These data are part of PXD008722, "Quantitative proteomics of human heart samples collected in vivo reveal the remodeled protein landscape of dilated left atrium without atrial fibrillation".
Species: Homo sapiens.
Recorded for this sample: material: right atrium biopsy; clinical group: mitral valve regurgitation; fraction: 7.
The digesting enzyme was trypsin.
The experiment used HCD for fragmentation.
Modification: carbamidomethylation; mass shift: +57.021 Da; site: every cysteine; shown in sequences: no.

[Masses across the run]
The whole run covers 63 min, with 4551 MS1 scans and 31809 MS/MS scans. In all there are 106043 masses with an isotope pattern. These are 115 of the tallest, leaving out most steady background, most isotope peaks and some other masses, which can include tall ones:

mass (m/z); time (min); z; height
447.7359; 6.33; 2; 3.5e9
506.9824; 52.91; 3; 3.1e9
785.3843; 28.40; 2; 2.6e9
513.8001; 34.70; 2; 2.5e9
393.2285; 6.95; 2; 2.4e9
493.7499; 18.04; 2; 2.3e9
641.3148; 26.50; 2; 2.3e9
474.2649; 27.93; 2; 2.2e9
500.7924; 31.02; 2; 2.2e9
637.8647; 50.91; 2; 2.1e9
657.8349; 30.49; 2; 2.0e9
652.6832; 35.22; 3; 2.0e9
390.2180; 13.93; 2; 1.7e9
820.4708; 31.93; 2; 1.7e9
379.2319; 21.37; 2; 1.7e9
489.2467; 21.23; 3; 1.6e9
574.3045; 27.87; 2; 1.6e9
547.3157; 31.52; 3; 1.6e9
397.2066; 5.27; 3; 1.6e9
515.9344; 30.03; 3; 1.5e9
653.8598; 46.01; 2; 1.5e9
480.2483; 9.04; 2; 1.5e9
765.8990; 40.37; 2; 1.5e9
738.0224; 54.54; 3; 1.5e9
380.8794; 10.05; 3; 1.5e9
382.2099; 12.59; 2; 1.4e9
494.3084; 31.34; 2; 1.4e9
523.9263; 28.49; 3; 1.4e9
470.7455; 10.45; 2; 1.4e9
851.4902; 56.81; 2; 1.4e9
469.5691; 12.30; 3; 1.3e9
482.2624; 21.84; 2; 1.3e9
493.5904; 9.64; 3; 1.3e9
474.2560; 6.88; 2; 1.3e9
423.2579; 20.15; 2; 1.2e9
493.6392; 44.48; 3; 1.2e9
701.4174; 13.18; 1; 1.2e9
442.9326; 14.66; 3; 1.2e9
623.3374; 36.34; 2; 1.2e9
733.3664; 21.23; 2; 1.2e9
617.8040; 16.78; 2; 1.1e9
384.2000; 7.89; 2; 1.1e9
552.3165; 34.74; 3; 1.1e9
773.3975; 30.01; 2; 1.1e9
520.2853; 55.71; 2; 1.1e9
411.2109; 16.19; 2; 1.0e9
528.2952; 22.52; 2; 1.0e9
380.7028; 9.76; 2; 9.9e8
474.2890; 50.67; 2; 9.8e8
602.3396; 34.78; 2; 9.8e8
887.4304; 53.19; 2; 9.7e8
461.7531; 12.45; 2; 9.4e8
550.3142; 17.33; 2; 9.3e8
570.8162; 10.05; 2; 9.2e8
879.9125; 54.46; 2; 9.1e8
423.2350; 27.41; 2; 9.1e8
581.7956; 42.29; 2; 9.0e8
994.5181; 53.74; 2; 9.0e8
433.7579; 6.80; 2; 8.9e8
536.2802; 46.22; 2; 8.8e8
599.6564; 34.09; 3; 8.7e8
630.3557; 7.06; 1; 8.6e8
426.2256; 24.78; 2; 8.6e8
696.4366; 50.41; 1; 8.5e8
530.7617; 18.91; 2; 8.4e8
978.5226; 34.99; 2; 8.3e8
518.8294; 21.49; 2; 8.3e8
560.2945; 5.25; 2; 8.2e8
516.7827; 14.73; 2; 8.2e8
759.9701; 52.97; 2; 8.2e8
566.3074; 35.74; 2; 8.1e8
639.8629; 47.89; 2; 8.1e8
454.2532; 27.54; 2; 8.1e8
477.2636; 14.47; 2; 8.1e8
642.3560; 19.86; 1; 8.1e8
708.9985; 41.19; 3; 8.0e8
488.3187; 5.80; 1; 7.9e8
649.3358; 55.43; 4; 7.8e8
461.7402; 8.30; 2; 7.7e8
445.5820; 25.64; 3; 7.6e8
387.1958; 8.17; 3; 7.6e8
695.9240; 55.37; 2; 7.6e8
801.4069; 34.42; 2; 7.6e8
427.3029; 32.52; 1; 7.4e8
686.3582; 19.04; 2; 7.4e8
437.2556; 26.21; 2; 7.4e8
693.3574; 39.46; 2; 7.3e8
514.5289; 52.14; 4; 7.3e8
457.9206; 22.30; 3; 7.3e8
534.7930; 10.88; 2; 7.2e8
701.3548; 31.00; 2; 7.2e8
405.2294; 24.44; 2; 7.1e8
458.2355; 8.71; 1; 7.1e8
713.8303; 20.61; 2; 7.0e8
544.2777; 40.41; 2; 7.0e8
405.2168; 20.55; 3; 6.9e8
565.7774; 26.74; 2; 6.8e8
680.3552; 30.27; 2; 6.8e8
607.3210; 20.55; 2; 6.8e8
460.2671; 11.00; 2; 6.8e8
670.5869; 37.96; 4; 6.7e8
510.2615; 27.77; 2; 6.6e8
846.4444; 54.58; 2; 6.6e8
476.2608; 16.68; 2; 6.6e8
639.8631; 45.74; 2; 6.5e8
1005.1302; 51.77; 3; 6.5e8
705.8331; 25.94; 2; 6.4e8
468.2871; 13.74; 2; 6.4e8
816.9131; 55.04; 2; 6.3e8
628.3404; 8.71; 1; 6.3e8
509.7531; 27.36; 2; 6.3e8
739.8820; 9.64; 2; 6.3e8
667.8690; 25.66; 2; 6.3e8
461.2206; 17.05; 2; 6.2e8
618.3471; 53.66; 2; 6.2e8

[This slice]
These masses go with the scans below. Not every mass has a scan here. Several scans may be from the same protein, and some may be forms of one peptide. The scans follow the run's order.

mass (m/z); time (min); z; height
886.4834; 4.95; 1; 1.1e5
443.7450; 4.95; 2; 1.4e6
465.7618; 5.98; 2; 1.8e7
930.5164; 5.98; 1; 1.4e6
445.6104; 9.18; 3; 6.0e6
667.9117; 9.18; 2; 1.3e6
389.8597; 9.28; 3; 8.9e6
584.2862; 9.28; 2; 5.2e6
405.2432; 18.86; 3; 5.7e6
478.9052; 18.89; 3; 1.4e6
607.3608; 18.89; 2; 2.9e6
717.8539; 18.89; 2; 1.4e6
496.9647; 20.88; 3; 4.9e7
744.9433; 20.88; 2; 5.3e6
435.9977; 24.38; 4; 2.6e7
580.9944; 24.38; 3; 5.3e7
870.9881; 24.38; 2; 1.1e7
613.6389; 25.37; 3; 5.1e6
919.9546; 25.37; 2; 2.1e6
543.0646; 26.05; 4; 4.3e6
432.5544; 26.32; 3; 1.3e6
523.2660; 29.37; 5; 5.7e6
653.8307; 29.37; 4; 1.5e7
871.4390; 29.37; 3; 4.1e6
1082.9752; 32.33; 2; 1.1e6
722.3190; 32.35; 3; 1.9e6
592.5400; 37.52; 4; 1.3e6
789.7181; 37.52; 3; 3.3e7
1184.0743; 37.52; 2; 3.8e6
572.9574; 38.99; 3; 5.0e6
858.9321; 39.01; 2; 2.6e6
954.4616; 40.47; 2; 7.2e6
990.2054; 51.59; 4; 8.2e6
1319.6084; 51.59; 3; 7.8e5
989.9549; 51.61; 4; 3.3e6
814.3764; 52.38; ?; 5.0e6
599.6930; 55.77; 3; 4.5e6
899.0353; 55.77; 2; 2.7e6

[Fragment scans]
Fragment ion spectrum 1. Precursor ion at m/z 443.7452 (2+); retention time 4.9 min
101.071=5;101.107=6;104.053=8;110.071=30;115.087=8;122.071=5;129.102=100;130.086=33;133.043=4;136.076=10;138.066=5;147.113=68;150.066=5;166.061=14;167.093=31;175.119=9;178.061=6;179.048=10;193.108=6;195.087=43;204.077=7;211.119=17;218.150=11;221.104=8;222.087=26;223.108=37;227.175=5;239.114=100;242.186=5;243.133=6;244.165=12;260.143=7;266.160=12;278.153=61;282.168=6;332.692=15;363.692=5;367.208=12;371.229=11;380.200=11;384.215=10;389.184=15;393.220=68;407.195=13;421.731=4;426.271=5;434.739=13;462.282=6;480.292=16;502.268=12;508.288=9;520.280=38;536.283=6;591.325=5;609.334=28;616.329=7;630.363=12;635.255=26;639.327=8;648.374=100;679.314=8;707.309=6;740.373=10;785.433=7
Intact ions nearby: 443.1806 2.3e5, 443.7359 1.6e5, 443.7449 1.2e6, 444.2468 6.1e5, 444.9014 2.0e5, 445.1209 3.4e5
Interpreted peaks: 101.11 imm K | 104.05 imm M | 110.07 imm H | 129.10 y1-H2O | 130.09 y1-NH3 | 147.11 y1 | 211.12 a2 | 221.10 b2-H2O | 239.11 b2 | 242.19 int. KL | 243.13 int. LE | 260.14 y2-H2O | 266.16 int. HK | 278.15 y2 | 367.21 b3 | 371.23 int. KLE | 384.22 y6-H2O²⁺ | 389.18 y3-H2O | 393.22 y6²⁺ | 407.20 y3 | 434.74 precursor-H2O²⁺ | 462.28 b4-H2O | 480.29 b4 | 502.27 y4-H2O | 508.29 int. HKLE | 520.28 y4 | 591.33 b5-H2O | 609.33 b5 | 630.36 y5-H2O | 648.37 y5 | 740.37 b6 | 785.43 y6
Proposed peptide: THKLEMK (confidence 0.99)
Protein: Titin (TTN, Q8WZ42)

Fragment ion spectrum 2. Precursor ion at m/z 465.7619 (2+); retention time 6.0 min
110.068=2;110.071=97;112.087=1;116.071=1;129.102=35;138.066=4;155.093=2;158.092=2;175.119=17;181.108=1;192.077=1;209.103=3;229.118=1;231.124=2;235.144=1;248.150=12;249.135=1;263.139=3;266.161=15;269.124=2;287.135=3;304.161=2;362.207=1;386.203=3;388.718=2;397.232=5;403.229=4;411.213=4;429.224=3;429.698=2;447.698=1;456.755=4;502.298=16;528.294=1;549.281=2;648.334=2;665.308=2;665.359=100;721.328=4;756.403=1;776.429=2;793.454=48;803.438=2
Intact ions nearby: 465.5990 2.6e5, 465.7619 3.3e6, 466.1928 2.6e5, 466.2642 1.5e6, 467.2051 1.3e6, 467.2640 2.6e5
Interpreted peaks: 110.07 imm H | 112.09 imm R-NH3 | 158.09 y1-NH3 | 175.12 y1 | 229.12 int. VE | 235.14 int. YV-CO | 248.15 b2-H2O | 249.14 b2-NH3 | 263.14 int. YV | 266.16 b2 | 287.14 y2-NH3 | 304.16 y2 | 362.21 int. YVV | 386.20 y3-NH3 | 388.72 y6-NH3²⁺ | 397.23 y6²⁺ | 403.23 y3 | 411.21 b3-H2O | 429.22 b3 | 456.76 precursor-H2O²⁺ | 502.30 y4 | 528.29 b4 | 648.33 y5-NH3 | 665.36 y5 | 756.40 b6 | 776.43 y6-NH3 | 793.45 y6
Proposed peptide: HKYVVER (confidence 0.99)
Protein: Titin (TTN, Q8WZ42)

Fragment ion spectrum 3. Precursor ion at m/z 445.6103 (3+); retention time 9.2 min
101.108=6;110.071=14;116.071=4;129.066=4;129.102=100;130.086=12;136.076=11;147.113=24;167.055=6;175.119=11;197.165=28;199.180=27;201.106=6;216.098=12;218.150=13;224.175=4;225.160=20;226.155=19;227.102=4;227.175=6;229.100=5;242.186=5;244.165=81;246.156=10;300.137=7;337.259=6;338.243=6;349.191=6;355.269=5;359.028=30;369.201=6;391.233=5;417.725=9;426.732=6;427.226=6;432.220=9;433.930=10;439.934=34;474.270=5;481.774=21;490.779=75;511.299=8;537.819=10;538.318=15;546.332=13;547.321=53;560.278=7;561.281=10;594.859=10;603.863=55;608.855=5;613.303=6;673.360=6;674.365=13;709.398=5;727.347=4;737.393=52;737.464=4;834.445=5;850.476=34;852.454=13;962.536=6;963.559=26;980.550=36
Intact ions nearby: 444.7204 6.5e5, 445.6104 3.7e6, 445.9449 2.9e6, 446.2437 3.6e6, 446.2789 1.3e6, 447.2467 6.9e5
Interpreted peaks: 101.11 a1 | 129.10 y1-H2O | 130.09 y1-NH3 | 147.11 y1 | 199.18 int. LL-CO | 218.15 b4-NH3²⁺ | 224.18 b2-H2O | 225.16 b2-NH3 | 226.16 y2-H2O | 227.10 int. PE | 227.18 int. LL | 242.19 b2 | 244.17 y2 | 337.26 b3-H2O | 338.24 b3-NH3 | 355.27 b3 | 439.93 precursor-NH3³⁺ | 481.77 y8-H2O²⁺ | 490.78 y8²⁺ | 511.30 int. PERK | 537.82 b9-NH3²⁺ | 538.32 y9-H2O²⁺ | 546.33 b9²⁺ | 547.32 y9²⁺ | 594.86 b10²⁺ | 603.86 y10²⁺ | 737.39 int. PERKPE | 737.46 b6 | 962.54 y8-H2O | 980.55 y8
Proposed peptide: KLLPERKPEPK (confidence 0.99)
Protein: Titin (TTN, Q8WZ42)

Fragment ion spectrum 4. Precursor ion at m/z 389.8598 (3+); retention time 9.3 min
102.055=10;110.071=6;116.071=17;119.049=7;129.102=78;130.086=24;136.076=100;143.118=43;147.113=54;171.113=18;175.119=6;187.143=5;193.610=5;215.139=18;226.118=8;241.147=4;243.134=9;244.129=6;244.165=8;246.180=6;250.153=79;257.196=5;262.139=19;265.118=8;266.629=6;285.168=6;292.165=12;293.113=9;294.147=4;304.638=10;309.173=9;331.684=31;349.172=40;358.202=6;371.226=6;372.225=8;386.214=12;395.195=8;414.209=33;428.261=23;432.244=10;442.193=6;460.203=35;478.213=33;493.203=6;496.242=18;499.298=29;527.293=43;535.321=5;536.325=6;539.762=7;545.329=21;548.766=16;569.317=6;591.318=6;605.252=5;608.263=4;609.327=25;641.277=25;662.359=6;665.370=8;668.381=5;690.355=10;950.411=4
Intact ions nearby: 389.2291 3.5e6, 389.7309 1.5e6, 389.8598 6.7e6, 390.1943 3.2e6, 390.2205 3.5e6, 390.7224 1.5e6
Interpreted peaks: 102.06 imm E | 129.10 y1-H2O | 130.09 y1-NH3 | 136.08 imm Y | 147.11 y1 | 215.14 int. EI-CO | 243.13 int. EI | 244.13 y2-H2O | 262.14 y2 | 265.12 int. YE-CO | 285.17 b3 | 293.11 int. YE | 349.17 y3 | 386.21 a4 | 414.21 b4 | 460.20 y4-H2O | 478.21 y4 | 499.30 a5 | 527.29 b5 | 539.76 y9-H2O²⁺ | 548.77 y9²⁺ | 641.28 y5 | 662.36 a6 | 690.36 b6
Proposed peptide: AGREIYESDK (confidence 0.99)
Protein: Titin (TTN, Q8WZ42)

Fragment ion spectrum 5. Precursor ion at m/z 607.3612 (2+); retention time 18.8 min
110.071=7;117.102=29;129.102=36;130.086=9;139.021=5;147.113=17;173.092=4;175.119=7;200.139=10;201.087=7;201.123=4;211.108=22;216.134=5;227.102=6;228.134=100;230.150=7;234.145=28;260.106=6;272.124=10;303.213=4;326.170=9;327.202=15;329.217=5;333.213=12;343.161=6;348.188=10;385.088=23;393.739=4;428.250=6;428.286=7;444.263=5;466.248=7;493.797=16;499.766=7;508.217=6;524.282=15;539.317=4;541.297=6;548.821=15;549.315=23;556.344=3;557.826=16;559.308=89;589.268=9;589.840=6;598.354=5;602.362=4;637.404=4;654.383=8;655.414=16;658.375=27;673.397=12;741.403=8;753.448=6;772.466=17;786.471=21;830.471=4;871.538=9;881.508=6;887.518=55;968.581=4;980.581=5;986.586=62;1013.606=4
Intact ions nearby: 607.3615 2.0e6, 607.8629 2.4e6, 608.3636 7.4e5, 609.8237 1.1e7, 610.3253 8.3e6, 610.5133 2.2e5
Interpreted peaks: 129.10 y1-H2O | 130.09 y1-NH3 | 147.11 y1 | 200.14 a2 | 201.12 int. VT | 211.11 b2-NH3 | 216.13 y2-H2O | 227.10 int. PE | 228.13 b2 | 230.15 int. TK | 234.15 y2 | 326.17 int. VPE | 327.20 b3 | 329.22 int. VTK | 333.21 y3 | 393.74 y7²⁺ | 428.25 b4 | 428.29 int. VTKV | 444.26 y8²⁺ | 493.80 y9²⁺ | 539.32 b5-NH3 | 541.30 y5-H2O | 548.82 y10-H2O²⁺ | 549.32 y10-NH3²⁺ | 556.34 b5 | 557.83 y10²⁺ | 559.31 y5 | 598.35 precursor-H2O²⁺ | 637.40 b6-H2O | 655.41 b6 | 658.38 y6 | 786.47 y7 | 881.51 b8 | 887.52 y8 | 968.58 y9-H2O | 980.58 b9 | 986.59 y9
Proposed peptide: VQVTKVPEVSK (confidence 0.99)
Protein: Titin (TTN, Q8WZ42)

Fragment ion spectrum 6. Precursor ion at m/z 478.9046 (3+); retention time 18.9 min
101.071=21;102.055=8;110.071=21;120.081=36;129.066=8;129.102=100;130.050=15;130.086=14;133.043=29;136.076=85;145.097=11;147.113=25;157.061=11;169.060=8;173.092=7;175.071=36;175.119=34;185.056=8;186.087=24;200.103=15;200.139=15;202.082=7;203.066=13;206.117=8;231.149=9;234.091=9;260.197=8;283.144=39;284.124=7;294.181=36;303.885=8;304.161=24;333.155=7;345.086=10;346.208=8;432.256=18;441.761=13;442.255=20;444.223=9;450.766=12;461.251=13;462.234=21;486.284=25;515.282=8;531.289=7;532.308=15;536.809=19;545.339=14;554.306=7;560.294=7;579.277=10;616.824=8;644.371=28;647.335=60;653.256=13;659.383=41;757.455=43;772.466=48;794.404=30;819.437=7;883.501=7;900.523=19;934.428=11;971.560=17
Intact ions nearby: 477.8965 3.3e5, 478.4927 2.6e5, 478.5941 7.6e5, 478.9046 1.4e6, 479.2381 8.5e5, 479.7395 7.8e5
Interpreted peaks: 101.07 imm Q | 102.06 imm E | 133.04 imm C(cam) | 175.07 a2 | 175.12 y1 | 185.06 b2-H2O | 203.07 b2 | 304.16 y2 | 345.09 b3-H2O | 432.26 y3 | 441.76 y7-H2O²⁺ | 442.26 y7-NH3²⁺ | 450.77 y7²⁺ | 486.28 y8²⁺ | 536.81 y9²⁺ | 545.34 y4 | 616.82 y10²⁺ | 659.38 y5 | 772.47 y6 | 883.50 y7-NH3 | 900.52 y7 | 971.56 y8
Proposed peptide: DSCTAQLNIKER (confidence 0.99)
Protein: Titin (TTN, Q8WZ42)

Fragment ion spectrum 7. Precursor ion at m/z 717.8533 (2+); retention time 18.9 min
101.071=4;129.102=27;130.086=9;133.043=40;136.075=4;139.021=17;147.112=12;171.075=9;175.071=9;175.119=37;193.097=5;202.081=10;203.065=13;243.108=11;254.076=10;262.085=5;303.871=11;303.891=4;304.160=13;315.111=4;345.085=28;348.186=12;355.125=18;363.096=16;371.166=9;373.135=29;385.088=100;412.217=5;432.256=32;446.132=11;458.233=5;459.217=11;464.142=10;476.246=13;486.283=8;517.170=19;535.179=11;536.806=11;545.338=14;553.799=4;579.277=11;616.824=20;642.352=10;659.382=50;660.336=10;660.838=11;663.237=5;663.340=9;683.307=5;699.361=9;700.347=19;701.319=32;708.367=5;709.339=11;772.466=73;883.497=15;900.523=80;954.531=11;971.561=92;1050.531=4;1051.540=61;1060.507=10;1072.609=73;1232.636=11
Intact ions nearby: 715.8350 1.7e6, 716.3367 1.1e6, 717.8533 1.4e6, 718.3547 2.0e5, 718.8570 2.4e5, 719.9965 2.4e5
Same neutral mass as scan 6, in a different charge state and at about the same time. Shared peaks include that scan's y4, y5, y6, y7, y8, y8²⁺, y9²⁺ and y10²⁺.
Interpreted peaks: 101.07 imm Q | 133.04 imm C(cam) | 175.07 a2 | 175.12 y1 | 203.07 b2 | 262.09 int. CT | 304.16 y2 | 345.09 b3-H2O | 363.10 b3 | 432.26 y3 | 446.13 b4-H2O | 464.14 b4 | 486.28 y8²⁺ | 517.17 b5-H2O | 535.18 b5 | 536.81 y9²⁺ | 545.34 y4 | 616.82 y10²⁺ | 642.35 y5-NH3 | 659.38 y5 | 660.34 y11²⁺ | 660.84 y11²⁺ 13C | 663.24 b6 | 709.34 precursor-NH3²⁺ | 772.47 y6 | 883.50 y7-NH3 | 900.52 y7 | 954.53 y8-NH3 | 971.56 y8 | 1072.61 y9 | 1232.64 y10
Proposed peptide: DSCTAQLNIKER (confidence 0.99)
Protein: Titin (TTN, Q8WZ42)

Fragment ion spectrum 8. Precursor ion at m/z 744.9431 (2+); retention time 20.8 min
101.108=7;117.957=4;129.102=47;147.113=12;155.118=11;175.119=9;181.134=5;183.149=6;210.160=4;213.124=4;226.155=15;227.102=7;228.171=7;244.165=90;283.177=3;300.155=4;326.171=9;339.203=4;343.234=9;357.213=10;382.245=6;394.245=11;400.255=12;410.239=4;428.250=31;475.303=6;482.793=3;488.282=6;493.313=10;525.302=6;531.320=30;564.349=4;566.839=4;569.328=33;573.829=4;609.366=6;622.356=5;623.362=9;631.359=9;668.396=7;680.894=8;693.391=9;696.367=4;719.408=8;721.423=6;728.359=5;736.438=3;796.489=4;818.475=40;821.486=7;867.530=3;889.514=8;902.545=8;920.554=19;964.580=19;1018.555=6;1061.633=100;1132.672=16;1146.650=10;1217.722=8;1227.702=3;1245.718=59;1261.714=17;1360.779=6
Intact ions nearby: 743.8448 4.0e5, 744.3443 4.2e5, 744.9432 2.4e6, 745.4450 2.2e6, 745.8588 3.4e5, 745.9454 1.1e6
Interpreted peaks: 101.11 a1 | 129.10 y1-H2O | 147.11 y1 | 210.16 b2-H2O | 226.16 y2-H2O | 227.10 int. PE | 228.17 b2 | 244.17 y2 | 300.16 int. VEA | 326.17 int. VPE | 339.20 b3-H2O | 343.23 y3 | 357.21 b3 | 394.25 int. PPAK | 400.26 a4 | 410.24 b4-H2O | 428.25 b4 | 482.79 y9²⁺ | 493.31 int. PPAKV | 525.30 b5 | 531.32 y10²⁺ | 566.84 y11²⁺ | 569.33 y5 | 573.83 b11²⁺ | 622.36 b6 | 623.36 b12²⁺ | 631.36 y12²⁺ | 668.40 y6 | 680.89 y13²⁺ | 693.39 b7 | 796.49 y7 | 821.49 b8 | 867.53 y8 | 902.55 b9-H2O | 920.55 b9 | 964.58 y9 | 1061.63 y10 | 1132.67 y11 | 1146.65 b11 | 1217.72 a12 | 1227.70 b12-H2O | 1245.72 b12 | 1261.71 y12 | 1360.78 y13
Proposed peptide: KVEAPPAKVPEVPK (confidence 0.99)
Protein: Titin (TTN, Q8WZ42)

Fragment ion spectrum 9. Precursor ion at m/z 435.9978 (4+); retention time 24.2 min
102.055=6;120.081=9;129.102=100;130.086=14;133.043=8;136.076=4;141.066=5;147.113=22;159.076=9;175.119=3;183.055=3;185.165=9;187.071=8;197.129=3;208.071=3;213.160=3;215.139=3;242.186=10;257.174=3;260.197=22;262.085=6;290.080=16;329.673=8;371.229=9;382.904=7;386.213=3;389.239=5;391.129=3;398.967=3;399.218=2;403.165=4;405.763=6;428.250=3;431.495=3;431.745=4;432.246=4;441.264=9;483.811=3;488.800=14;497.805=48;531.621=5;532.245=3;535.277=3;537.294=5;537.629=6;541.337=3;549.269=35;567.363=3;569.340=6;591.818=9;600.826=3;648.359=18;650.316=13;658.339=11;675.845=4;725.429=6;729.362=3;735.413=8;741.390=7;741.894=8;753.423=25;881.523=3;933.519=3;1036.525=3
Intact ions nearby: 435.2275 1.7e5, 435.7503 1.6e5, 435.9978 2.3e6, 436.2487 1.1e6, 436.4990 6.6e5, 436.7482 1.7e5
Interpreted peaks: 102.06 imm E | 129.10 y1-H2O | 130.09 y1-NH3 | 133.04 imm C(cam) | 147.11 y1 | 159.08 int. GE-CO | 187.07 int. GE | 242.19 b2 | 260.20 y2 | 262.09 int. TC | 290.08 int. CE | 371.23 y3-H2O | 389.24 y3 | 391.13 int. TCE | 403.17 int. CEI | 405.76 b7²⁺ | 428.25 b4 | 431.50 precursor-H2O⁴⁺ | 431.75 precursor-H2O⁴⁺ 13C | 488.80 b9-H2O²⁺ | 497.81 b9²⁺ | 532.25 y4-NH3 | 535.28 y9-H2O²⁺ | 541.34 b5 | 549.27 y4 | 591.82 y10-H2O²⁺ | 600.83 y10²⁺ | 648.36 y11-H2O²⁺ | 650.32 y5 | 729.36 y6-H2O | 741.39 b13²⁺ | 741.89 b13²⁺ 13C
Proposed peptide: LKGELLRPSPTCEIK (confidence 0.99)
Protein: Titin (TTN, Q8WZ42)

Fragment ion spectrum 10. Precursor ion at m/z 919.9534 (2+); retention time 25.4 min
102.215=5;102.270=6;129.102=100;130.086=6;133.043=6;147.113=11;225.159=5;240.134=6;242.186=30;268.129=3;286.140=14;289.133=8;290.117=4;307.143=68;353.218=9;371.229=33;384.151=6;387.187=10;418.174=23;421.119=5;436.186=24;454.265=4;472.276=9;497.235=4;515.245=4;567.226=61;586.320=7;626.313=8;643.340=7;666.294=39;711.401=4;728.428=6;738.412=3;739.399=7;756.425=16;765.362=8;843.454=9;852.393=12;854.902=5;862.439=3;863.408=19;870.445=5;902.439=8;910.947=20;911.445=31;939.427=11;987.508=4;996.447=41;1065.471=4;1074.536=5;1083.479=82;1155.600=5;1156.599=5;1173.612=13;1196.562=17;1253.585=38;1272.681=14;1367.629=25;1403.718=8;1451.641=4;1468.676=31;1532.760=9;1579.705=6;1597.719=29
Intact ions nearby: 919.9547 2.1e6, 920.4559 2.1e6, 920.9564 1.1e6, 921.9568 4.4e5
Interpreted peaks: 129.10 y1-H2O | 130.09 y1-NH3 | 133.04 imm C(cam) | 147.11 y1 | 225.16 b2-NH3 | 242.19 b2 | 289.13 y2-H2O | 290.12 y2-NH3 | 307.14 y2 | 353.22 b3-H2O | 371.23 b3 | 418.17 y3-H2O | 421.12 int. MEC | 436.19 y3 | 454.27 b4-H2O | 472.28 b4 | 567.23 y4 | 586.32 b5 | 626.31 b6-NH3 | 643.34 b6 | 666.29 y5 | 728.43 a7 | 738.41 b7-H2O | 739.40 b7-NH3 | 756.43 b7 | 765.36 y6 | 843.45 b8 | 852.39 y7 | 854.90 y16-NH3²⁺ | 863.41 y16²⁺ | 910.95 precursor-H2O²⁺ | 911.45 precursor-NH3²⁺ | 939.43 y8 | 987.51 b10 | 996.45 y9 | 1065.47 y10-H2O | 1074.54 b11 | 1083.48 y10 | 1155.60 b12-H2O | 1156.60 b12-H2O 13C | 1173.61 b12 | 1196.56 y11 | 1253.59 y12 | 1272.68 b13 | 1367.63 y13 | 1403.72 b14 | 1451.64 y14-NH3 | 1468.68 y14 | 1532.76 b15 | 1579.71 y15-H2O | 1597.72 y15
Proposed peptide: LKETNGLSGSSVVMECK (confidence 0.99)
Protein: Titin (TTN, Q8WZ42)

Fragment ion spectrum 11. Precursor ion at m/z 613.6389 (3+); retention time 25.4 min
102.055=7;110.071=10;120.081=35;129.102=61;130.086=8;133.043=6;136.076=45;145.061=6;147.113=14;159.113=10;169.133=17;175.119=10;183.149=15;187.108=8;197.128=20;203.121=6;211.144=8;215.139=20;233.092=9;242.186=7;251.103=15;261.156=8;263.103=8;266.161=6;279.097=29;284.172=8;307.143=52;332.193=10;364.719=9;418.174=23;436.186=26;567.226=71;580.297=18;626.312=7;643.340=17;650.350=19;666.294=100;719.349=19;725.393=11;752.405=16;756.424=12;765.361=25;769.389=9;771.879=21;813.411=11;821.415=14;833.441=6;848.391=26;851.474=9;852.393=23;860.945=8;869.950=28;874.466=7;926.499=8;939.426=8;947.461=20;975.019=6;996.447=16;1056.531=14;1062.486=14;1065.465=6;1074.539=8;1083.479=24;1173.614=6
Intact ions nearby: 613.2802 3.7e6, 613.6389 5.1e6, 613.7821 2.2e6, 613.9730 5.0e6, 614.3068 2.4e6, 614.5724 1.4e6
Same neutral mass as scan 10, in a different charge state and at about the same time. Shared peaks include scan 10's y3, y4, y5, y6, y7, y8, y9 and y10.
Interpreted peaks: 102.06 imm E | 129.10 y1-H2O | 130.09 y1-NH3 | 133.04 imm C(cam) | 145.06 int. SG | 147.11 y1 | 159.11 int. SV-CO | 187.11 int. SV | 242.19 b2 | 307.14 y2 | 418.17 y3-H2O | 436.19 y3 | 567.23 y4 | 626.31 b6-NH3 | 643.34 b6 | 666.29 y5 | 756.42 b7 | 765.36 y6 | 852.39 y7 | 939.43 y8 | 996.45 y9 | 1056.53 b11-H2O | 1065.47 y10-H2O | 1074.54 b11 | 1083.48 y10 | 1173.61 b12
Proposed peptide: LKETNGLSGSSVVMECK (confidence 0.99)
Protein: Titin (TTN, Q8WZ42)

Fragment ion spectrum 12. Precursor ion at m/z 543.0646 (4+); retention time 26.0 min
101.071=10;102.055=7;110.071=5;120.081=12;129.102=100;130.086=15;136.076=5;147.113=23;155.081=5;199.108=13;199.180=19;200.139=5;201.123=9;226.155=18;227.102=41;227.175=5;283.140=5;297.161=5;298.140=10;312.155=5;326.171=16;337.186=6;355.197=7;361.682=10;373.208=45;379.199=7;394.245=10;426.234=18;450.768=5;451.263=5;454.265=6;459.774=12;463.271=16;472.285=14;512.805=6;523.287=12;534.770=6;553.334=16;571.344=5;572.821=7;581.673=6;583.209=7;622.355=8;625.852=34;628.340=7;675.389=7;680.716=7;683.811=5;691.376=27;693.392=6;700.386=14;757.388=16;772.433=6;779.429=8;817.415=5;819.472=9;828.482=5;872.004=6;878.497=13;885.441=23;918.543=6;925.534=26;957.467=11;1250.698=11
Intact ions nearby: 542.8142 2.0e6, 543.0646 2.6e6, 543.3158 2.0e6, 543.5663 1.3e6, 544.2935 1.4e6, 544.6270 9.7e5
Interpreted peaks: 102.06 imm E | 129.10 y1-H2O | 130.09 y1-NH3 | 147.11 y1 | 199.11 int. PE-CO | 200.14 int. AK | 226.16 b2 | 227.10 int. PE | 298.14 int. PEA | 326.17 int. VPE | 337.19 b3-H2O | 355.20 b3 | 373.21 y3 | 394.25 int. PPAK | 426.23 b4 | 450.77 b9-H2O²⁺ | 451.26 b9-NH3²⁺ | 454.27 y4-H2O | 459.77 b9²⁺ | 463.27 y8²⁺ | 512.81 y9²⁺ | 523.29 b5 | 553.33 y5-H2O | 571.34 y5 | 572.82 b11²⁺ | 581.67 y16³⁺ | 622.36 b12²⁺ | 625.85 y11²⁺ | 675.39 y12²⁺ | 680.72 y19³⁺ | 691.38 b7 | 700.39 y6 | 819.47 b8 | 828.48 y7 | 872.00 y16²⁺ | 918.54 b9 | 925.53 y8 | 1250.70 y11
Proposed peptide: KPEAPPAKVPEVPKEVVPEK picked at isotope +1 (confidence 0.99)
Protein: Titin (TTN, Q8WZ42)

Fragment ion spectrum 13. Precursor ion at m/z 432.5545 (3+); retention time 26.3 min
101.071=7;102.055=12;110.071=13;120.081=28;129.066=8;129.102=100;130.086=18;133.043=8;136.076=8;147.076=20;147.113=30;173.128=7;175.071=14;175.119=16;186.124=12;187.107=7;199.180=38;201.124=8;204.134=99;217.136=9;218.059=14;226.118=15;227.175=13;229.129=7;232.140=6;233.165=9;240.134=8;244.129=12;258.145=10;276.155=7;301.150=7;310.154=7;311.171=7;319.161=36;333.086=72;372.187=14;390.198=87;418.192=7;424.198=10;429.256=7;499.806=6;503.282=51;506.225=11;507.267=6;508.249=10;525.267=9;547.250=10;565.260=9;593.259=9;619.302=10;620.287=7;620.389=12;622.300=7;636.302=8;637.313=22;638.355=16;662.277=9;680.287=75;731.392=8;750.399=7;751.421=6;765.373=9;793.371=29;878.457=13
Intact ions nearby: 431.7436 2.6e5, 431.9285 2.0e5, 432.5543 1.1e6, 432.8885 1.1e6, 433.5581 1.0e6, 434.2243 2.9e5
Interpreted peaks: 120.08 imm F | 129.10 y1-H2O | 130.09 y1-NH3 | 147.08 a2 | 147.11 y1 | 175.07 b2 | 186.12 y2-H2O | 187.11 y2-NH3 | 199.18 int. II-CO | 204.13 y2 | 227.18 int. II | 244.13 int. DK | 301.15 y3-H2O | 319.16 y3 | 372.19 y4-H2O | 390.20 y4 | 418.19 b4 | 503.28 y5 | 506.23 int. DKFD | 547.25 b5-H2O | 565.26 b5 | 662.28 b6-H2O | 680.29 b6 | 731.39 y7 | 765.37 a7 | 793.37 b7 | 878.46 y8
Proposed peptide: SSDKFDIIADGK (confidence 0.99)
Protein: Titin (TTN, Q8WZ42)

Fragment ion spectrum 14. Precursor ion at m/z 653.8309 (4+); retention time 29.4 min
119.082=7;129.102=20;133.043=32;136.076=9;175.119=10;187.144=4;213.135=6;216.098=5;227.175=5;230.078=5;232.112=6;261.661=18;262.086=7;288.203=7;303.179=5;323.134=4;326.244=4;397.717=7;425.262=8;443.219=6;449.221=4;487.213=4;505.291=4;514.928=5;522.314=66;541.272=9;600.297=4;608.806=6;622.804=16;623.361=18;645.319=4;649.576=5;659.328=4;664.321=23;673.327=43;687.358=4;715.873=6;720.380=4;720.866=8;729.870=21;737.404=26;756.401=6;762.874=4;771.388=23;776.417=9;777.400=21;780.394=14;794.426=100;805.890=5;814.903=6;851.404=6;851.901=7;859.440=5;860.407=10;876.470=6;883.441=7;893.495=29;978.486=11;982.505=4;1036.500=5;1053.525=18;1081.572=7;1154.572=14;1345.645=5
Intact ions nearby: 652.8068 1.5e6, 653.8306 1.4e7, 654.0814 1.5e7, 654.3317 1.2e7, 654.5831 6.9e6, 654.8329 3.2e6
Interpreted peaks: 133.04 imm C(cam) | 136.08 imm Y | 175.12 y1 | 213.14 y3²⁺ | 216.10 int. NT | 230.08 b2 | 261.66 y4²⁺ | 262.09 int. TC | 288.20 y2 | 303.18 y5-H2O²⁺ | 397.72 y7²⁺ | 425.26 y3 | 449.22 b12³⁺ | 487.21 b4 | 505.29 y4-NH3 | 522.31 y4 | 541.27 b10²⁺ | 600.30 b5 | 622.80 b11²⁺ | 623.36 y5 | 649.58 precursor-NH3⁴⁺ | 664.32 b12-H2O²⁺ | 673.33 b12²⁺ | 720.38 y6-NH3 | 720.87 b13-H2O²⁺ | 729.87 b13²⁺ | 737.40 y6 | 756.40 b6 | 771.39 b14-H2O²⁺ | 776.42 y7-H2O | 777.40 y7-NH3 | 780.39 b14²⁺ | 794.43 y7 | 814.90 y14-NH3²⁺ | 851.40 b15-H2O²⁺ | 851.90 b15-NH3²⁺ | 860.41 b15²⁺ | 876.47 y8-NH3 | 893.50 y8 | 1036.50 y9-NH3 | 1053.53 y9 | 1154.57 y10 | 1345.65 b12
Proposed peptide: DNKEIRPGGNYTITCVGNTPHLR (confidence 0.99)
Protein: Titin (TTN, Q8WZ42)

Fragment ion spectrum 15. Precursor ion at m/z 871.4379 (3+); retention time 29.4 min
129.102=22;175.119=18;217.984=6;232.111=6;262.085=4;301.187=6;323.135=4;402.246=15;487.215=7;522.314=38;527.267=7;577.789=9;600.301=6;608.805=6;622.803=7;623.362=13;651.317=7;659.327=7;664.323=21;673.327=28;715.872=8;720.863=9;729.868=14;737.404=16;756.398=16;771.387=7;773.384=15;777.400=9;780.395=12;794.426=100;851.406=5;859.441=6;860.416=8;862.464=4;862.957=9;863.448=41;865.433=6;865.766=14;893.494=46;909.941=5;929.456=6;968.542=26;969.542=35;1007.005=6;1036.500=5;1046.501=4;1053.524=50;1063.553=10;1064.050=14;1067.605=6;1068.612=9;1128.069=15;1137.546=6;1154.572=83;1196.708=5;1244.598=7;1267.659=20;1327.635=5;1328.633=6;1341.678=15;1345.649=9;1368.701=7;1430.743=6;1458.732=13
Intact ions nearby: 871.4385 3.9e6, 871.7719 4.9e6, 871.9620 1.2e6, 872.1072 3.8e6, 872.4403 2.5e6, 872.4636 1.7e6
The same neutral mass as scan 14, in a different charge state and at about the same time. Recurring here: scan 14's y1, y4, y5, y6, y7, y8, y9 and y10.
Interpreted peaks: 175.12 y1 | 262.09 int. TC | 487.22 b4 | 522.31 y4 | 527.27 y9²⁺ | 577.79 y10²⁺ | 600.30 b5 | 622.80 b11²⁺ | 623.36 y5 | 664.32 b12-H2O²⁺ | 673.33 b12²⁺ | 720.86 b13-H2O²⁺ | 729.87 b13²⁺ | 737.40 y6 | 756.40 b6 | 771.39 b14-H2O²⁺ | 777.40 y7-NH3 | 780.40 b14²⁺ | 794.43 y7 | 851.41 b15-H2O²⁺ | 860.42 b15²⁺ | 865.43 precursor-H2O³⁺ | 865.77 precursor-NH3³⁺ | 893.49 y8 | 909.94 b16²⁺ | 929.46 b17-H2O²⁺ | 1007.01 y18²⁺ | 1036.50 y9-NH3 | 1053.52 y9 | 1063.55 y19²⁺ | 1064.05 y19²⁺ 13C | 1128.07 y20²⁺ | 1137.55 y10-NH3 | 1154.57 y10 | 1244.60 b11 | 1267.66 y11 | 1327.64 b12-H2O | 1328.63 b12-H2O 13C | 1345.65 b12 | 1368.70 y12 | 1430.74 a13 | 1458.73 b13
Proposed peptide: DNKEIRPGGNYTITCVGNTPHLR (confidence 0.99)
Protein: Titin (TTN, Q8WZ42)
Looks chimeric with: VEGEMKVPDVDIKGPK (2+), giving 301.19 y3 | 773.38 b7 | 968.54 y9 | 1067.61 y10

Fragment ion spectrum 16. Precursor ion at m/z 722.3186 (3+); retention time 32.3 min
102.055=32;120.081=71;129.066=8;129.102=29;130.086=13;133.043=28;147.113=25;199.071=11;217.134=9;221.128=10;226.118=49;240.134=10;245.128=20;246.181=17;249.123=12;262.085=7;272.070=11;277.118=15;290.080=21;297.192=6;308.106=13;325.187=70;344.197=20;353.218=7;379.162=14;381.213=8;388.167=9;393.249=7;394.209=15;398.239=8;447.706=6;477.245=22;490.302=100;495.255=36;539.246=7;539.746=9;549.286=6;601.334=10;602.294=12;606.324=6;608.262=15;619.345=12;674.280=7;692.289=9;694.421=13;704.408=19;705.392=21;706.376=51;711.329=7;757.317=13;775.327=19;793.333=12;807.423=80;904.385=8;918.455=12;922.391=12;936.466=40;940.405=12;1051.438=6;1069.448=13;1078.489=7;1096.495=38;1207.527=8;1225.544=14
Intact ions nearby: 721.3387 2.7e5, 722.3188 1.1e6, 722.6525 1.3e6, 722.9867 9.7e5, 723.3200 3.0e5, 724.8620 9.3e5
Interpreted peaks: 102.06 a1 | 120.08 imm F | 129.10 y1-H2O | 130.09 y1-NH3 | 133.04 imm C(cam) | 147.11 y1 | 217.13 int. PF-CO | 221.13 int. TF-CO | 240.13 b2-H2O | 245.13 int. PF | 246.18 y2 | 249.12 int. TF | 262.09 int. EC-CO | 272.07 int. EC-H2O | 277.12 int. FE | 290.08 int. EC | 344.20 int. PFV | 388.17 b7-H2O²⁺ | 393.25 y3 | 490.30 y4 | 539.75 y9-H2O²⁺ | 601.33 y5-H2O | 619.35 y5 | 674.28 b6-H2O | 692.29 b6 | 706.38 y6 | 775.33 b7-H2O | 793.33 b7 | 807.42 y7 | 918.46 y8-H2O | 922.39 b8-H2O | 936.47 y8 | 940.41 b8 | 1051.44 b9-H2O | 1069.45 b9 | 1078.49 y9-H2O | 1096.50 y9 | 1207.53 y10-H2O | 1225.54 y10
Proposed peptide: EKDTM(ox)ATFECETSEPFVK (confidence 0.99)
Protein: Titin (TTN, Q8WZ42)

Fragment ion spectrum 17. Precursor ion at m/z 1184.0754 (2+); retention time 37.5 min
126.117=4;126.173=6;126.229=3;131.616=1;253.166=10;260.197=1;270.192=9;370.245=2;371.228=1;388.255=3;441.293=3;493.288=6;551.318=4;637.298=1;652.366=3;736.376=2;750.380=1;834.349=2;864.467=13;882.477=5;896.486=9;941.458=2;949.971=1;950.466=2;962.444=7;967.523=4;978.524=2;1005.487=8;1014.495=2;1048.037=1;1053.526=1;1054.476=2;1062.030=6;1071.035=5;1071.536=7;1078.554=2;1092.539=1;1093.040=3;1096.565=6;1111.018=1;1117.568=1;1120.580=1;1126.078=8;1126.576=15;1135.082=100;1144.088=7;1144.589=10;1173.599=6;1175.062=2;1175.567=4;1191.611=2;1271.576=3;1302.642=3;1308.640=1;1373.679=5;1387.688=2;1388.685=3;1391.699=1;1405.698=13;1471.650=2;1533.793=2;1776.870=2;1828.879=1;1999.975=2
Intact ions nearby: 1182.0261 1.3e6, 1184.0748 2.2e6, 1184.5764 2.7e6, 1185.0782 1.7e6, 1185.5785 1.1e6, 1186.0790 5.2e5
Interpreted peaks: 253.17 b2-NH3 | 260.20 y2 | 270.19 b2 | 370.25 y3-H2O | 371.23 y3-NH3 | 388.26 y3 | 493.29 b5-H3PO4 | 551.32 y4 | 637.30 int. PFTYQ | 652.37 y5 | 736.38 b8-H3PO4 | 750.38 int. PFTYQL | 834.35 b8 | 864.47 b9-H3PO4 | 896.49 y7 | 941.46 b18-H3PO4²⁺ | 962.44 b9 | 967.52 y8 | 1005.49 b19-H3PO4²⁺ | 1054.48 b19²⁺ | 1062.03 b20-H3PO4²⁺ | 1078.55 y9-H2O | 1096.57 y9 | 1111.02 b20²⁺ | 1135.08 precursor-H3PO4²⁺ | 1173.60 b12-H3PO4 | 1175.06 precursor-H2O²⁺ | 1175.57 precursor-NH3²⁺ | 1271.58 b12 | 1302.64 b13-H3PO4 | 1308.64 y11 | 1373.68 b14-H3PO4 | 1387.69 y12-H2O | 1388.69 y12-H2O 13C | 1405.70 y12 | 1471.65 b14 | 1533.79 y13 | 1776.87 y16 | 1999.98 y19-H3PO4
Proposed peptide: LRPGS(ph)GGEKPPDEAPFTYQLK (confidence 0.98)
Protein: Titin (TTN, Q8WZ42)

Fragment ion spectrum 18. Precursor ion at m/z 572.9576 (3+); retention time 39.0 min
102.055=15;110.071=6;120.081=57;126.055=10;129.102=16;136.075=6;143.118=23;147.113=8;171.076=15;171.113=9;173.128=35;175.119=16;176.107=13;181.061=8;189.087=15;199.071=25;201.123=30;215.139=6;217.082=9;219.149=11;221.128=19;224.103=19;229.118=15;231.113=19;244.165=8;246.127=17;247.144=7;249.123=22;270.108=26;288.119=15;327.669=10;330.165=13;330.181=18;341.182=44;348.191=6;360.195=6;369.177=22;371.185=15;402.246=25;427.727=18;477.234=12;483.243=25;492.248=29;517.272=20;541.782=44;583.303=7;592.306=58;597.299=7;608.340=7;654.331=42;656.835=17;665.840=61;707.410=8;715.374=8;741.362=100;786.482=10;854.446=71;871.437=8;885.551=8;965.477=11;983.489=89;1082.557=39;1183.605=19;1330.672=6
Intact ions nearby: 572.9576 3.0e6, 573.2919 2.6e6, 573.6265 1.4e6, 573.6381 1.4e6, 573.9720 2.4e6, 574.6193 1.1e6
Interpreted peaks: 102.06 a1 | 110.07 imm H | 120.08 imm F | 143.12 int. AV-CO | 171.11 int. AV | 173.13 int. TV-CO | 175.12 y1 | 189.09 a2 | 199.07 b2-H2O | 201.12 int. TV | 217.08 b2 | 219.15 int. VF-CO | 221.13 int. FT-CO | 229.12 int. VE | 231.11 int. FT-H2O | 247.14 int. VF | 249.12 int. FT | 270.11 b3-H2O | 288.12 b3 | 327.67 y5²⁺ | 330.17 int. TVE | 330.18 int. VFT-H2O | 348.19 int. VFT | 369.18 b4-H2O | 371.19 y6²⁺ | 402.25 y3 | 427.73 y7²⁺ | 477.23 int. FTVE | 483.24 y8-H2O²⁺ | 492.25 y8²⁺ | 517.27 y4 | 541.78 y9²⁺ | 583.30 y10-H2O²⁺ | 592.31 y10²⁺ | 654.33 y5 | 656.84 y11-H2O²⁺ | 665.84 y11²⁺ | 715.37 y12²⁺ | 741.36 y6 | 854.45 y7 | 965.48 y8-H2O | 983.49 y8 | 1082.56 y9 | 1183.61 y10 | 1330.67 y11
Proposed peptide: ESAVFTVELSHDNIR (confidence 0.99)
Protein: Titin (TTN, Q8WZ42)

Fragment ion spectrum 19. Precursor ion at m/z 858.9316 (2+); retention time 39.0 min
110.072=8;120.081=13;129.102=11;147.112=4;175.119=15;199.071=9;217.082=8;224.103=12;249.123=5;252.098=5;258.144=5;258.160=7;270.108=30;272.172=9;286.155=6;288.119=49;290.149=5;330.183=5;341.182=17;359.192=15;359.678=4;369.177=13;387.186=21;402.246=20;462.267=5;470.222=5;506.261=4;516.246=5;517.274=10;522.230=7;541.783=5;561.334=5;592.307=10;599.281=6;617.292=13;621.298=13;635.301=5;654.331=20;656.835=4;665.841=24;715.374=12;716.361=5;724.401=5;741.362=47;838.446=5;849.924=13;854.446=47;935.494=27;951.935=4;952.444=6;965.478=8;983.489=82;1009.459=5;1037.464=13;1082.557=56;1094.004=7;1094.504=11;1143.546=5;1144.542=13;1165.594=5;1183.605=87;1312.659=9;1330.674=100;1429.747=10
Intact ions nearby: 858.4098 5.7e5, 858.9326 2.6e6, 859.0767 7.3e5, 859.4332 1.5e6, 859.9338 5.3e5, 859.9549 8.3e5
Same neutral mass as scan 18, in a different charge state and at about the same time. Shared peaks include that scan's y8, y9, y9²⁺, y10, y10²⁺, y11, y11²⁺ and y12²⁺.
Interpreted peaks: 110.07 imm H | 120.08 imm F | 175.12 y1 | 199.07 b2-H2O | 217.08 b2 | 249.12 int. FT | 258.14 int. SAV | 270.11 b3-H2O | 288.12 b3 | 359.19 a4 | 369.18 b4-H2O | 387.19 b4 | 402.25 y3 | 516.25 b5-H2O | 517.27 y4 | 541.78 y9²⁺ | 592.31 y10²⁺ | 617.29 b6-H2O | 635.30 b6 | 654.33 y5 | 656.84 y11-H2O²⁺ | 665.84 y11²⁺ | 715.37 y12²⁺ | 716.36 b7-H2O | 741.36 y6 | 849.92 precursor-H2O²⁺ | 854.45 y7 | 965.48 y8-H2O | 983.49 y8 | 1082.56 y9 | 1165.59 y10-H2O | 1183.61 y10 | 1312.66 y11-H2O | 1330.67 y11 | 1429.75 y12
Proposed peptide: ESAVFTVELSHDNIR (confidence 0.99)
Protein: Titin (TTN, Q8WZ42)

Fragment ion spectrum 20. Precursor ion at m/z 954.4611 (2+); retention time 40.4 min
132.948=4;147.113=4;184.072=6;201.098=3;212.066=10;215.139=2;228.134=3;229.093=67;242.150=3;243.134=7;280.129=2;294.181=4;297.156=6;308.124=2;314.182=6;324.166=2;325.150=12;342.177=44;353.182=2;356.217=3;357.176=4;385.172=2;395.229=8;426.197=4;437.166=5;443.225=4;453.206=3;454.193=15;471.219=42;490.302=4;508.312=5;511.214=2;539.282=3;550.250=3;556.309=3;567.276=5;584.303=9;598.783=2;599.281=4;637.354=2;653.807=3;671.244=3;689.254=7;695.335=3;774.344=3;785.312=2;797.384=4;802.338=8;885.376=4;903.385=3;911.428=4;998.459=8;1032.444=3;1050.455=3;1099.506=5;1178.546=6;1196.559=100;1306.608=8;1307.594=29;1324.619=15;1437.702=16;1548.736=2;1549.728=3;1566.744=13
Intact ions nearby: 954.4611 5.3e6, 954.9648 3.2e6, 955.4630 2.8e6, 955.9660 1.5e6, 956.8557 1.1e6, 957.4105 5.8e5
Interpreted peaks: 147.11 y1 | 201.10 a2 | 212.07 b2-NH3 | 215.14 int. IT | 228.13 int. NI | 229.09 b2 | 242.15 int. IQ | 243.13 int. IE | 294.18 y2 | 314.18 a3 | 324.17 b3-H2O | 325.15 b3-NH3 | 342.18 b3 | 356.22 int. IEI | 357.18 int. NIE | 395.23 y3 | 443.23 a4 | 453.21 b4-H2O | 454.19 b4-NH3 | 471.22 b4 | 490.30 y4-H2O | 508.31 y4 | 556.31 a5 | 567.28 b5-NH3 | 584.30 b5 | 598.78 y10²⁺ | 599.28 y10²⁺ 13C | 637.35 y5 | 653.81 y11-H2O²⁺ | 689.25 int. PTSNCE | 695.34 b6-NH3 | 797.38 y6 | 911.43 y7 | 998.46 y8 | 1099.51 y9 | 1178.55 y10-H2O | 1196.56 y10 | 1306.61 y11-H2O | 1307.59 y11-NH3 | 1324.62 y11 | 1437.70 y12 | 1548.74 y13-H2O | 1549.73 y13-NH3 | 1566.74 y13
Proposed peptide: NNIEIQPTSNCEITFK (confidence 0.99)
Protein: Titin (TTN, Q8WZ42)

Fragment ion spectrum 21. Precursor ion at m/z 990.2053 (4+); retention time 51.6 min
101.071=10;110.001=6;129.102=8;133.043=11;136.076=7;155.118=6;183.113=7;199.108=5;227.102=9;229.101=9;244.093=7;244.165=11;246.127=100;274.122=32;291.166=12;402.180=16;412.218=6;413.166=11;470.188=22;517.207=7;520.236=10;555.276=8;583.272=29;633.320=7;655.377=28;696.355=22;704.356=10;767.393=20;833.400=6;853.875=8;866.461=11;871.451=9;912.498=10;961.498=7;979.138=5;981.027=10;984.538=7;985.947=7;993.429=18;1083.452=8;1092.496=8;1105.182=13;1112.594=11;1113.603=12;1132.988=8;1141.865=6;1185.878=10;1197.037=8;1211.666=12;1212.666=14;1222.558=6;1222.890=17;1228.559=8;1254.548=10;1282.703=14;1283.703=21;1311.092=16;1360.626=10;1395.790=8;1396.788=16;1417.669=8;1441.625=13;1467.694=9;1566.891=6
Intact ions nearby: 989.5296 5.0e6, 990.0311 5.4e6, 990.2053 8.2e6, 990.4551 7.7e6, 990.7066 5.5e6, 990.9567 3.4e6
Interpreted peaks: 101.07 imm Q | 129.10 y1-H2O | 133.04 a1 | 136.08 imm Y | 244.09 int. QD | 246.13 a2 | 274.12 b2 | 291.17 y3 | 402.18 b3 | 517.21 b4 | 520.24 y5 | 633.32 y6 | 704.36 y7 | 833.40 y8 | 853.88 y15²⁺ | 993.43 y9 | 1083.45 y19²⁺ | 1092.50 y10 | 1132.99 y20²⁺ | 1185.88 y31³⁺ | 1197.04 y21²⁺ | 1222.89 b31³⁺ | 1228.56 y32³⁺ | 1254.55 y22²⁺ | 1311.09 y23²⁺ | 1360.63 y24²⁺ | 1441.63 y13 | 1467.69 y26²⁺
Proposed peptide: CLQDQNTYTLVIDKVNTEDHQGEYVCEALNDSGK picked at isotope +1 (confidence 0.98)
Protein: Titin (TTN, Q8WZ42)

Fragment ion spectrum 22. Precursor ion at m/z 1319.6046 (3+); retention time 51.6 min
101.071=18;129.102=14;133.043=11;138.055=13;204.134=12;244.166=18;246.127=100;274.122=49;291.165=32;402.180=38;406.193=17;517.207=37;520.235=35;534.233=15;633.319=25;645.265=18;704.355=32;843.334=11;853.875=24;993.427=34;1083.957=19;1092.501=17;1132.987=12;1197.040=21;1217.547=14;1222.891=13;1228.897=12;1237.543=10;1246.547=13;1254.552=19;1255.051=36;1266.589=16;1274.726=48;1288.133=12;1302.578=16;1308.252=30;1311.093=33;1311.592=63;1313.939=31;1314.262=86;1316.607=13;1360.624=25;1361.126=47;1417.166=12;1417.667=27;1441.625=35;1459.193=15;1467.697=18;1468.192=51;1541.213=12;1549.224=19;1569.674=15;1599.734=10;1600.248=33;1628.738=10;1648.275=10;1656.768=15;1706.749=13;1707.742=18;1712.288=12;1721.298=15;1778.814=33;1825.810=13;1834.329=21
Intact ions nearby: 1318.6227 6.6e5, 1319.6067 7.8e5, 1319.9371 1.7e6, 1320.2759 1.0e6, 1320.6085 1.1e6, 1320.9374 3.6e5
Interpreted peaks: 101.07 imm Q | 129.10 y1-H2O | 133.04 a1 | 204.13 y2 | 246.13 a2 | 274.12 b2 | 291.17 y3 | 402.18 b3 | 406.19 y4 | 517.21 b4 | 520.24 y5 | 633.32 y6 | 645.27 b5 | 704.36 y7 | 843.33 b7-NH3 | 853.88 y15²⁺ | 993.43 y9 | 1092.50 y10 | 1132.99 y20²⁺ | 1197.04 y21²⁺ | 1237.54 b10 | 1254.55 y22²⁺ | 1255.05 y22²⁺ 13C | 1302.58 y23-NH3²⁺ | 1311.09 y23²⁺ | 1311.59 y23²⁺ 13C | 1360.62 y24²⁺ | 1361.13 y24²⁺ 13C | 1417.17 y25²⁺ | 1417.67 y25²⁺ 13C | 1441.63 y13 | 1467.70 y26²⁺ | 1468.19 y26²⁺ 13C | 1549.22 y27²⁺ | 1569.67 y14 | 1599.73 y28²⁺ | 1600.25 y28²⁺ 13C | 1656.77 y29²⁺ | 1706.75 y15 | 1707.74 y15 13C | 1712.29 y30-NH3²⁺
Proposed peptide: CLQDQNTYTLVIDKVNTEDHQGEYVCEALNDSGK (confidence 0.99)
Protein: Titin (TTN, Q8WZ42)

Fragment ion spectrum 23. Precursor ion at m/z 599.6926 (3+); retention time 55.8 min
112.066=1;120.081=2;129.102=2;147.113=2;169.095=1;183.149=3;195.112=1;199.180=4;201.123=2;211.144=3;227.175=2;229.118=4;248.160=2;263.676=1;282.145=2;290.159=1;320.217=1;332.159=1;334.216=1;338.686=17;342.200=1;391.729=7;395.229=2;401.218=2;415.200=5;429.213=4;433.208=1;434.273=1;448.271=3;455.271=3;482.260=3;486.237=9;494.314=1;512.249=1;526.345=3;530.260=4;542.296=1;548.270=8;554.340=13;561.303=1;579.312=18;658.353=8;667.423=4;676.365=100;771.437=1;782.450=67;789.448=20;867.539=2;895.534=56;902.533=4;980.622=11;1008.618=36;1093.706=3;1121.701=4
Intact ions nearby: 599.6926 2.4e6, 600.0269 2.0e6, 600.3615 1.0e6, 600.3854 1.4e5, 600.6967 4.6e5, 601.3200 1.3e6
Interpreted peaks: 120.08 imm F | 129.10 y1-H2O | 147.11 y1 | 183.15 int. IP-CO | 195.11 int. PP | 199.18 int. LI-CO | 201.12 int. LD-CO | 211.14 int. IP | 227.18 int. LI | 229.12 int. LD | 248.16 y2 | 282.15 int. PPS | 290.16 y5²⁺ | 332.16 int. PSF | 334.22 b6²⁺ | 338.69 y6²⁺ | 342.20 int. LDL | 391.73 b7²⁺ | 395.23 y3 | 429.21 int. PPSF | 433.21 int. PSFT | 448.27 b8²⁺ | 455.27 b4 | 482.26 y4 | 526.35 a5 | 530.26 int. PPSFT | 554.34 b5 | 561.30 y5-H2O | 579.31 y5 | 658.35 y6-H2O | 667.42 b6 | 676.37 y6 | 771.44 y7-H2O | 782.45 b7 | 789.45 y7 | 867.54 a8 | 895.53 b8 | 902.53 y8 | 980.62 a9 | 1008.62 b9 | 1093.71 a10 | 1121.70 b10
Proposed peptide: ARINVLDLIIPPSFTK (confidence 0.99)
Protein: Titin (TTN, Q8WZ42)

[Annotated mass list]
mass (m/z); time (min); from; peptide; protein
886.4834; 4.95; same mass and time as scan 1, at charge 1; THKLEMK; TTN
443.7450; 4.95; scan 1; THKLEMK; TTN
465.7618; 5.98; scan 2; HKYVVER; TTN
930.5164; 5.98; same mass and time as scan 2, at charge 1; HKYVVER; TTN
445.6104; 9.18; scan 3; KLLPERKPEPK; TTN
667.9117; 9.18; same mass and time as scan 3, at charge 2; KLLPERKPEPK; TTN
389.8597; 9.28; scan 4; AGREIYESDK; TTN
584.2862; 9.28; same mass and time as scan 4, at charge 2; AGREIYESDK; TTN
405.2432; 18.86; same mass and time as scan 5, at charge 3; VQVTKVPEVSK; TTN
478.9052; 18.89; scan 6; DSCTAQLNIKER; TTN
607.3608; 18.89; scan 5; VQVTKVPEVSK; TTN
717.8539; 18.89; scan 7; DSCTAQLNIKER; TTN
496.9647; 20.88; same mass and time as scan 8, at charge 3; KVEAPPAKVPEVPK; TTN
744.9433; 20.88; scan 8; KVEAPPAKVPEVPK; TTN
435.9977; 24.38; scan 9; LKGELLRPSPTCEIK; TTN
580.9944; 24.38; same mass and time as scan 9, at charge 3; LKGELLRPSPTCEIK; TTN
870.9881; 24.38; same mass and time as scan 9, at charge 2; LKGELLRPSPTCEIK; TTN
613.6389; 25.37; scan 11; LKETNGLSGSSVVMECK; TTN
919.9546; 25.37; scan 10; LKETNGLSGSSVVMECK; TTN
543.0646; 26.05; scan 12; KPEAPPAKVPEVPKEVVPEK picked at isotope +1; TTN
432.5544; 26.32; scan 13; SSDKFDIIADGK; TTN
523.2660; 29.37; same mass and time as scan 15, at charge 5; DNKEIRPGGNYTITCVGNTPHLR; TTN
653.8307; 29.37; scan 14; DNKEIRPGGNYTITCVGNTPHLR; TTN
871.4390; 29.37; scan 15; DNKEIRPGGNYTITCVGNTPHLR; TTN
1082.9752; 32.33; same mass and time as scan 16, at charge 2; EKDTM(ox)ATFECETSEPFVK; TTN
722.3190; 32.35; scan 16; EKDTM(ox)ATFECETSEPFVK; TTN
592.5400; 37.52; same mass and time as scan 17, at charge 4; LRPGS(ph)GGEKPPDEAPFTYQLK; TTN
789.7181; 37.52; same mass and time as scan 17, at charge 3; LRPGS(ph)GGEKPPDEAPFTYQLK; TTN
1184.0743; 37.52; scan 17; LRPGS(ph)GGEKPPDEAPFTYQLK; TTN
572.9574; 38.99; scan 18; ESAVFTVELSHDNIR; TTN
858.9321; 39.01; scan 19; ESAVFTVELSHDNIR; TTN
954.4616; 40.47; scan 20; NNIEIQPTSNCEITFK; TTN
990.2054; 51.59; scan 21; CLQDQNTYTLVIDKVNTEDHQGEYVCEALNDSGK picked at isotope +1; TTN
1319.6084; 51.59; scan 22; CLQDQNTYTLVIDKVNTEDHQGEYVCEALNDSGK; TTN
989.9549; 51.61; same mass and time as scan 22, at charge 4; CLQDQNTYTLVIDKVNTEDHQGEYVCEALNDSGK; TTN
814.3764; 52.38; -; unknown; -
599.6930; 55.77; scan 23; ARINVLDLIIPPSFTK; TTN
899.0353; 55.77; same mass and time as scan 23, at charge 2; ARINVLDLIIPPSFTK; TTN

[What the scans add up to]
- Scans 1, 2, 3, 4, 5, 6, 7, 8, 9, 10, 11, 12, 13, 14, 15, 16, 17, 18, 19, 20, 21, 22 and 23: 18 peptides of Titin (TTN, Q8WZ42). These scans cover residues 2187-2204, 3194-3200, 4335-4368, 4419-4428, 5591-5606, 7234-7256, 8615-8631, 9161-9172, 9213-9228, 10128-10138, 10951-10964, 11668-11687, 11861-11871, 12018-12038, 12358-12372, 12453-12464, 12554-12560 and 12871-12885 of its 34350 residues.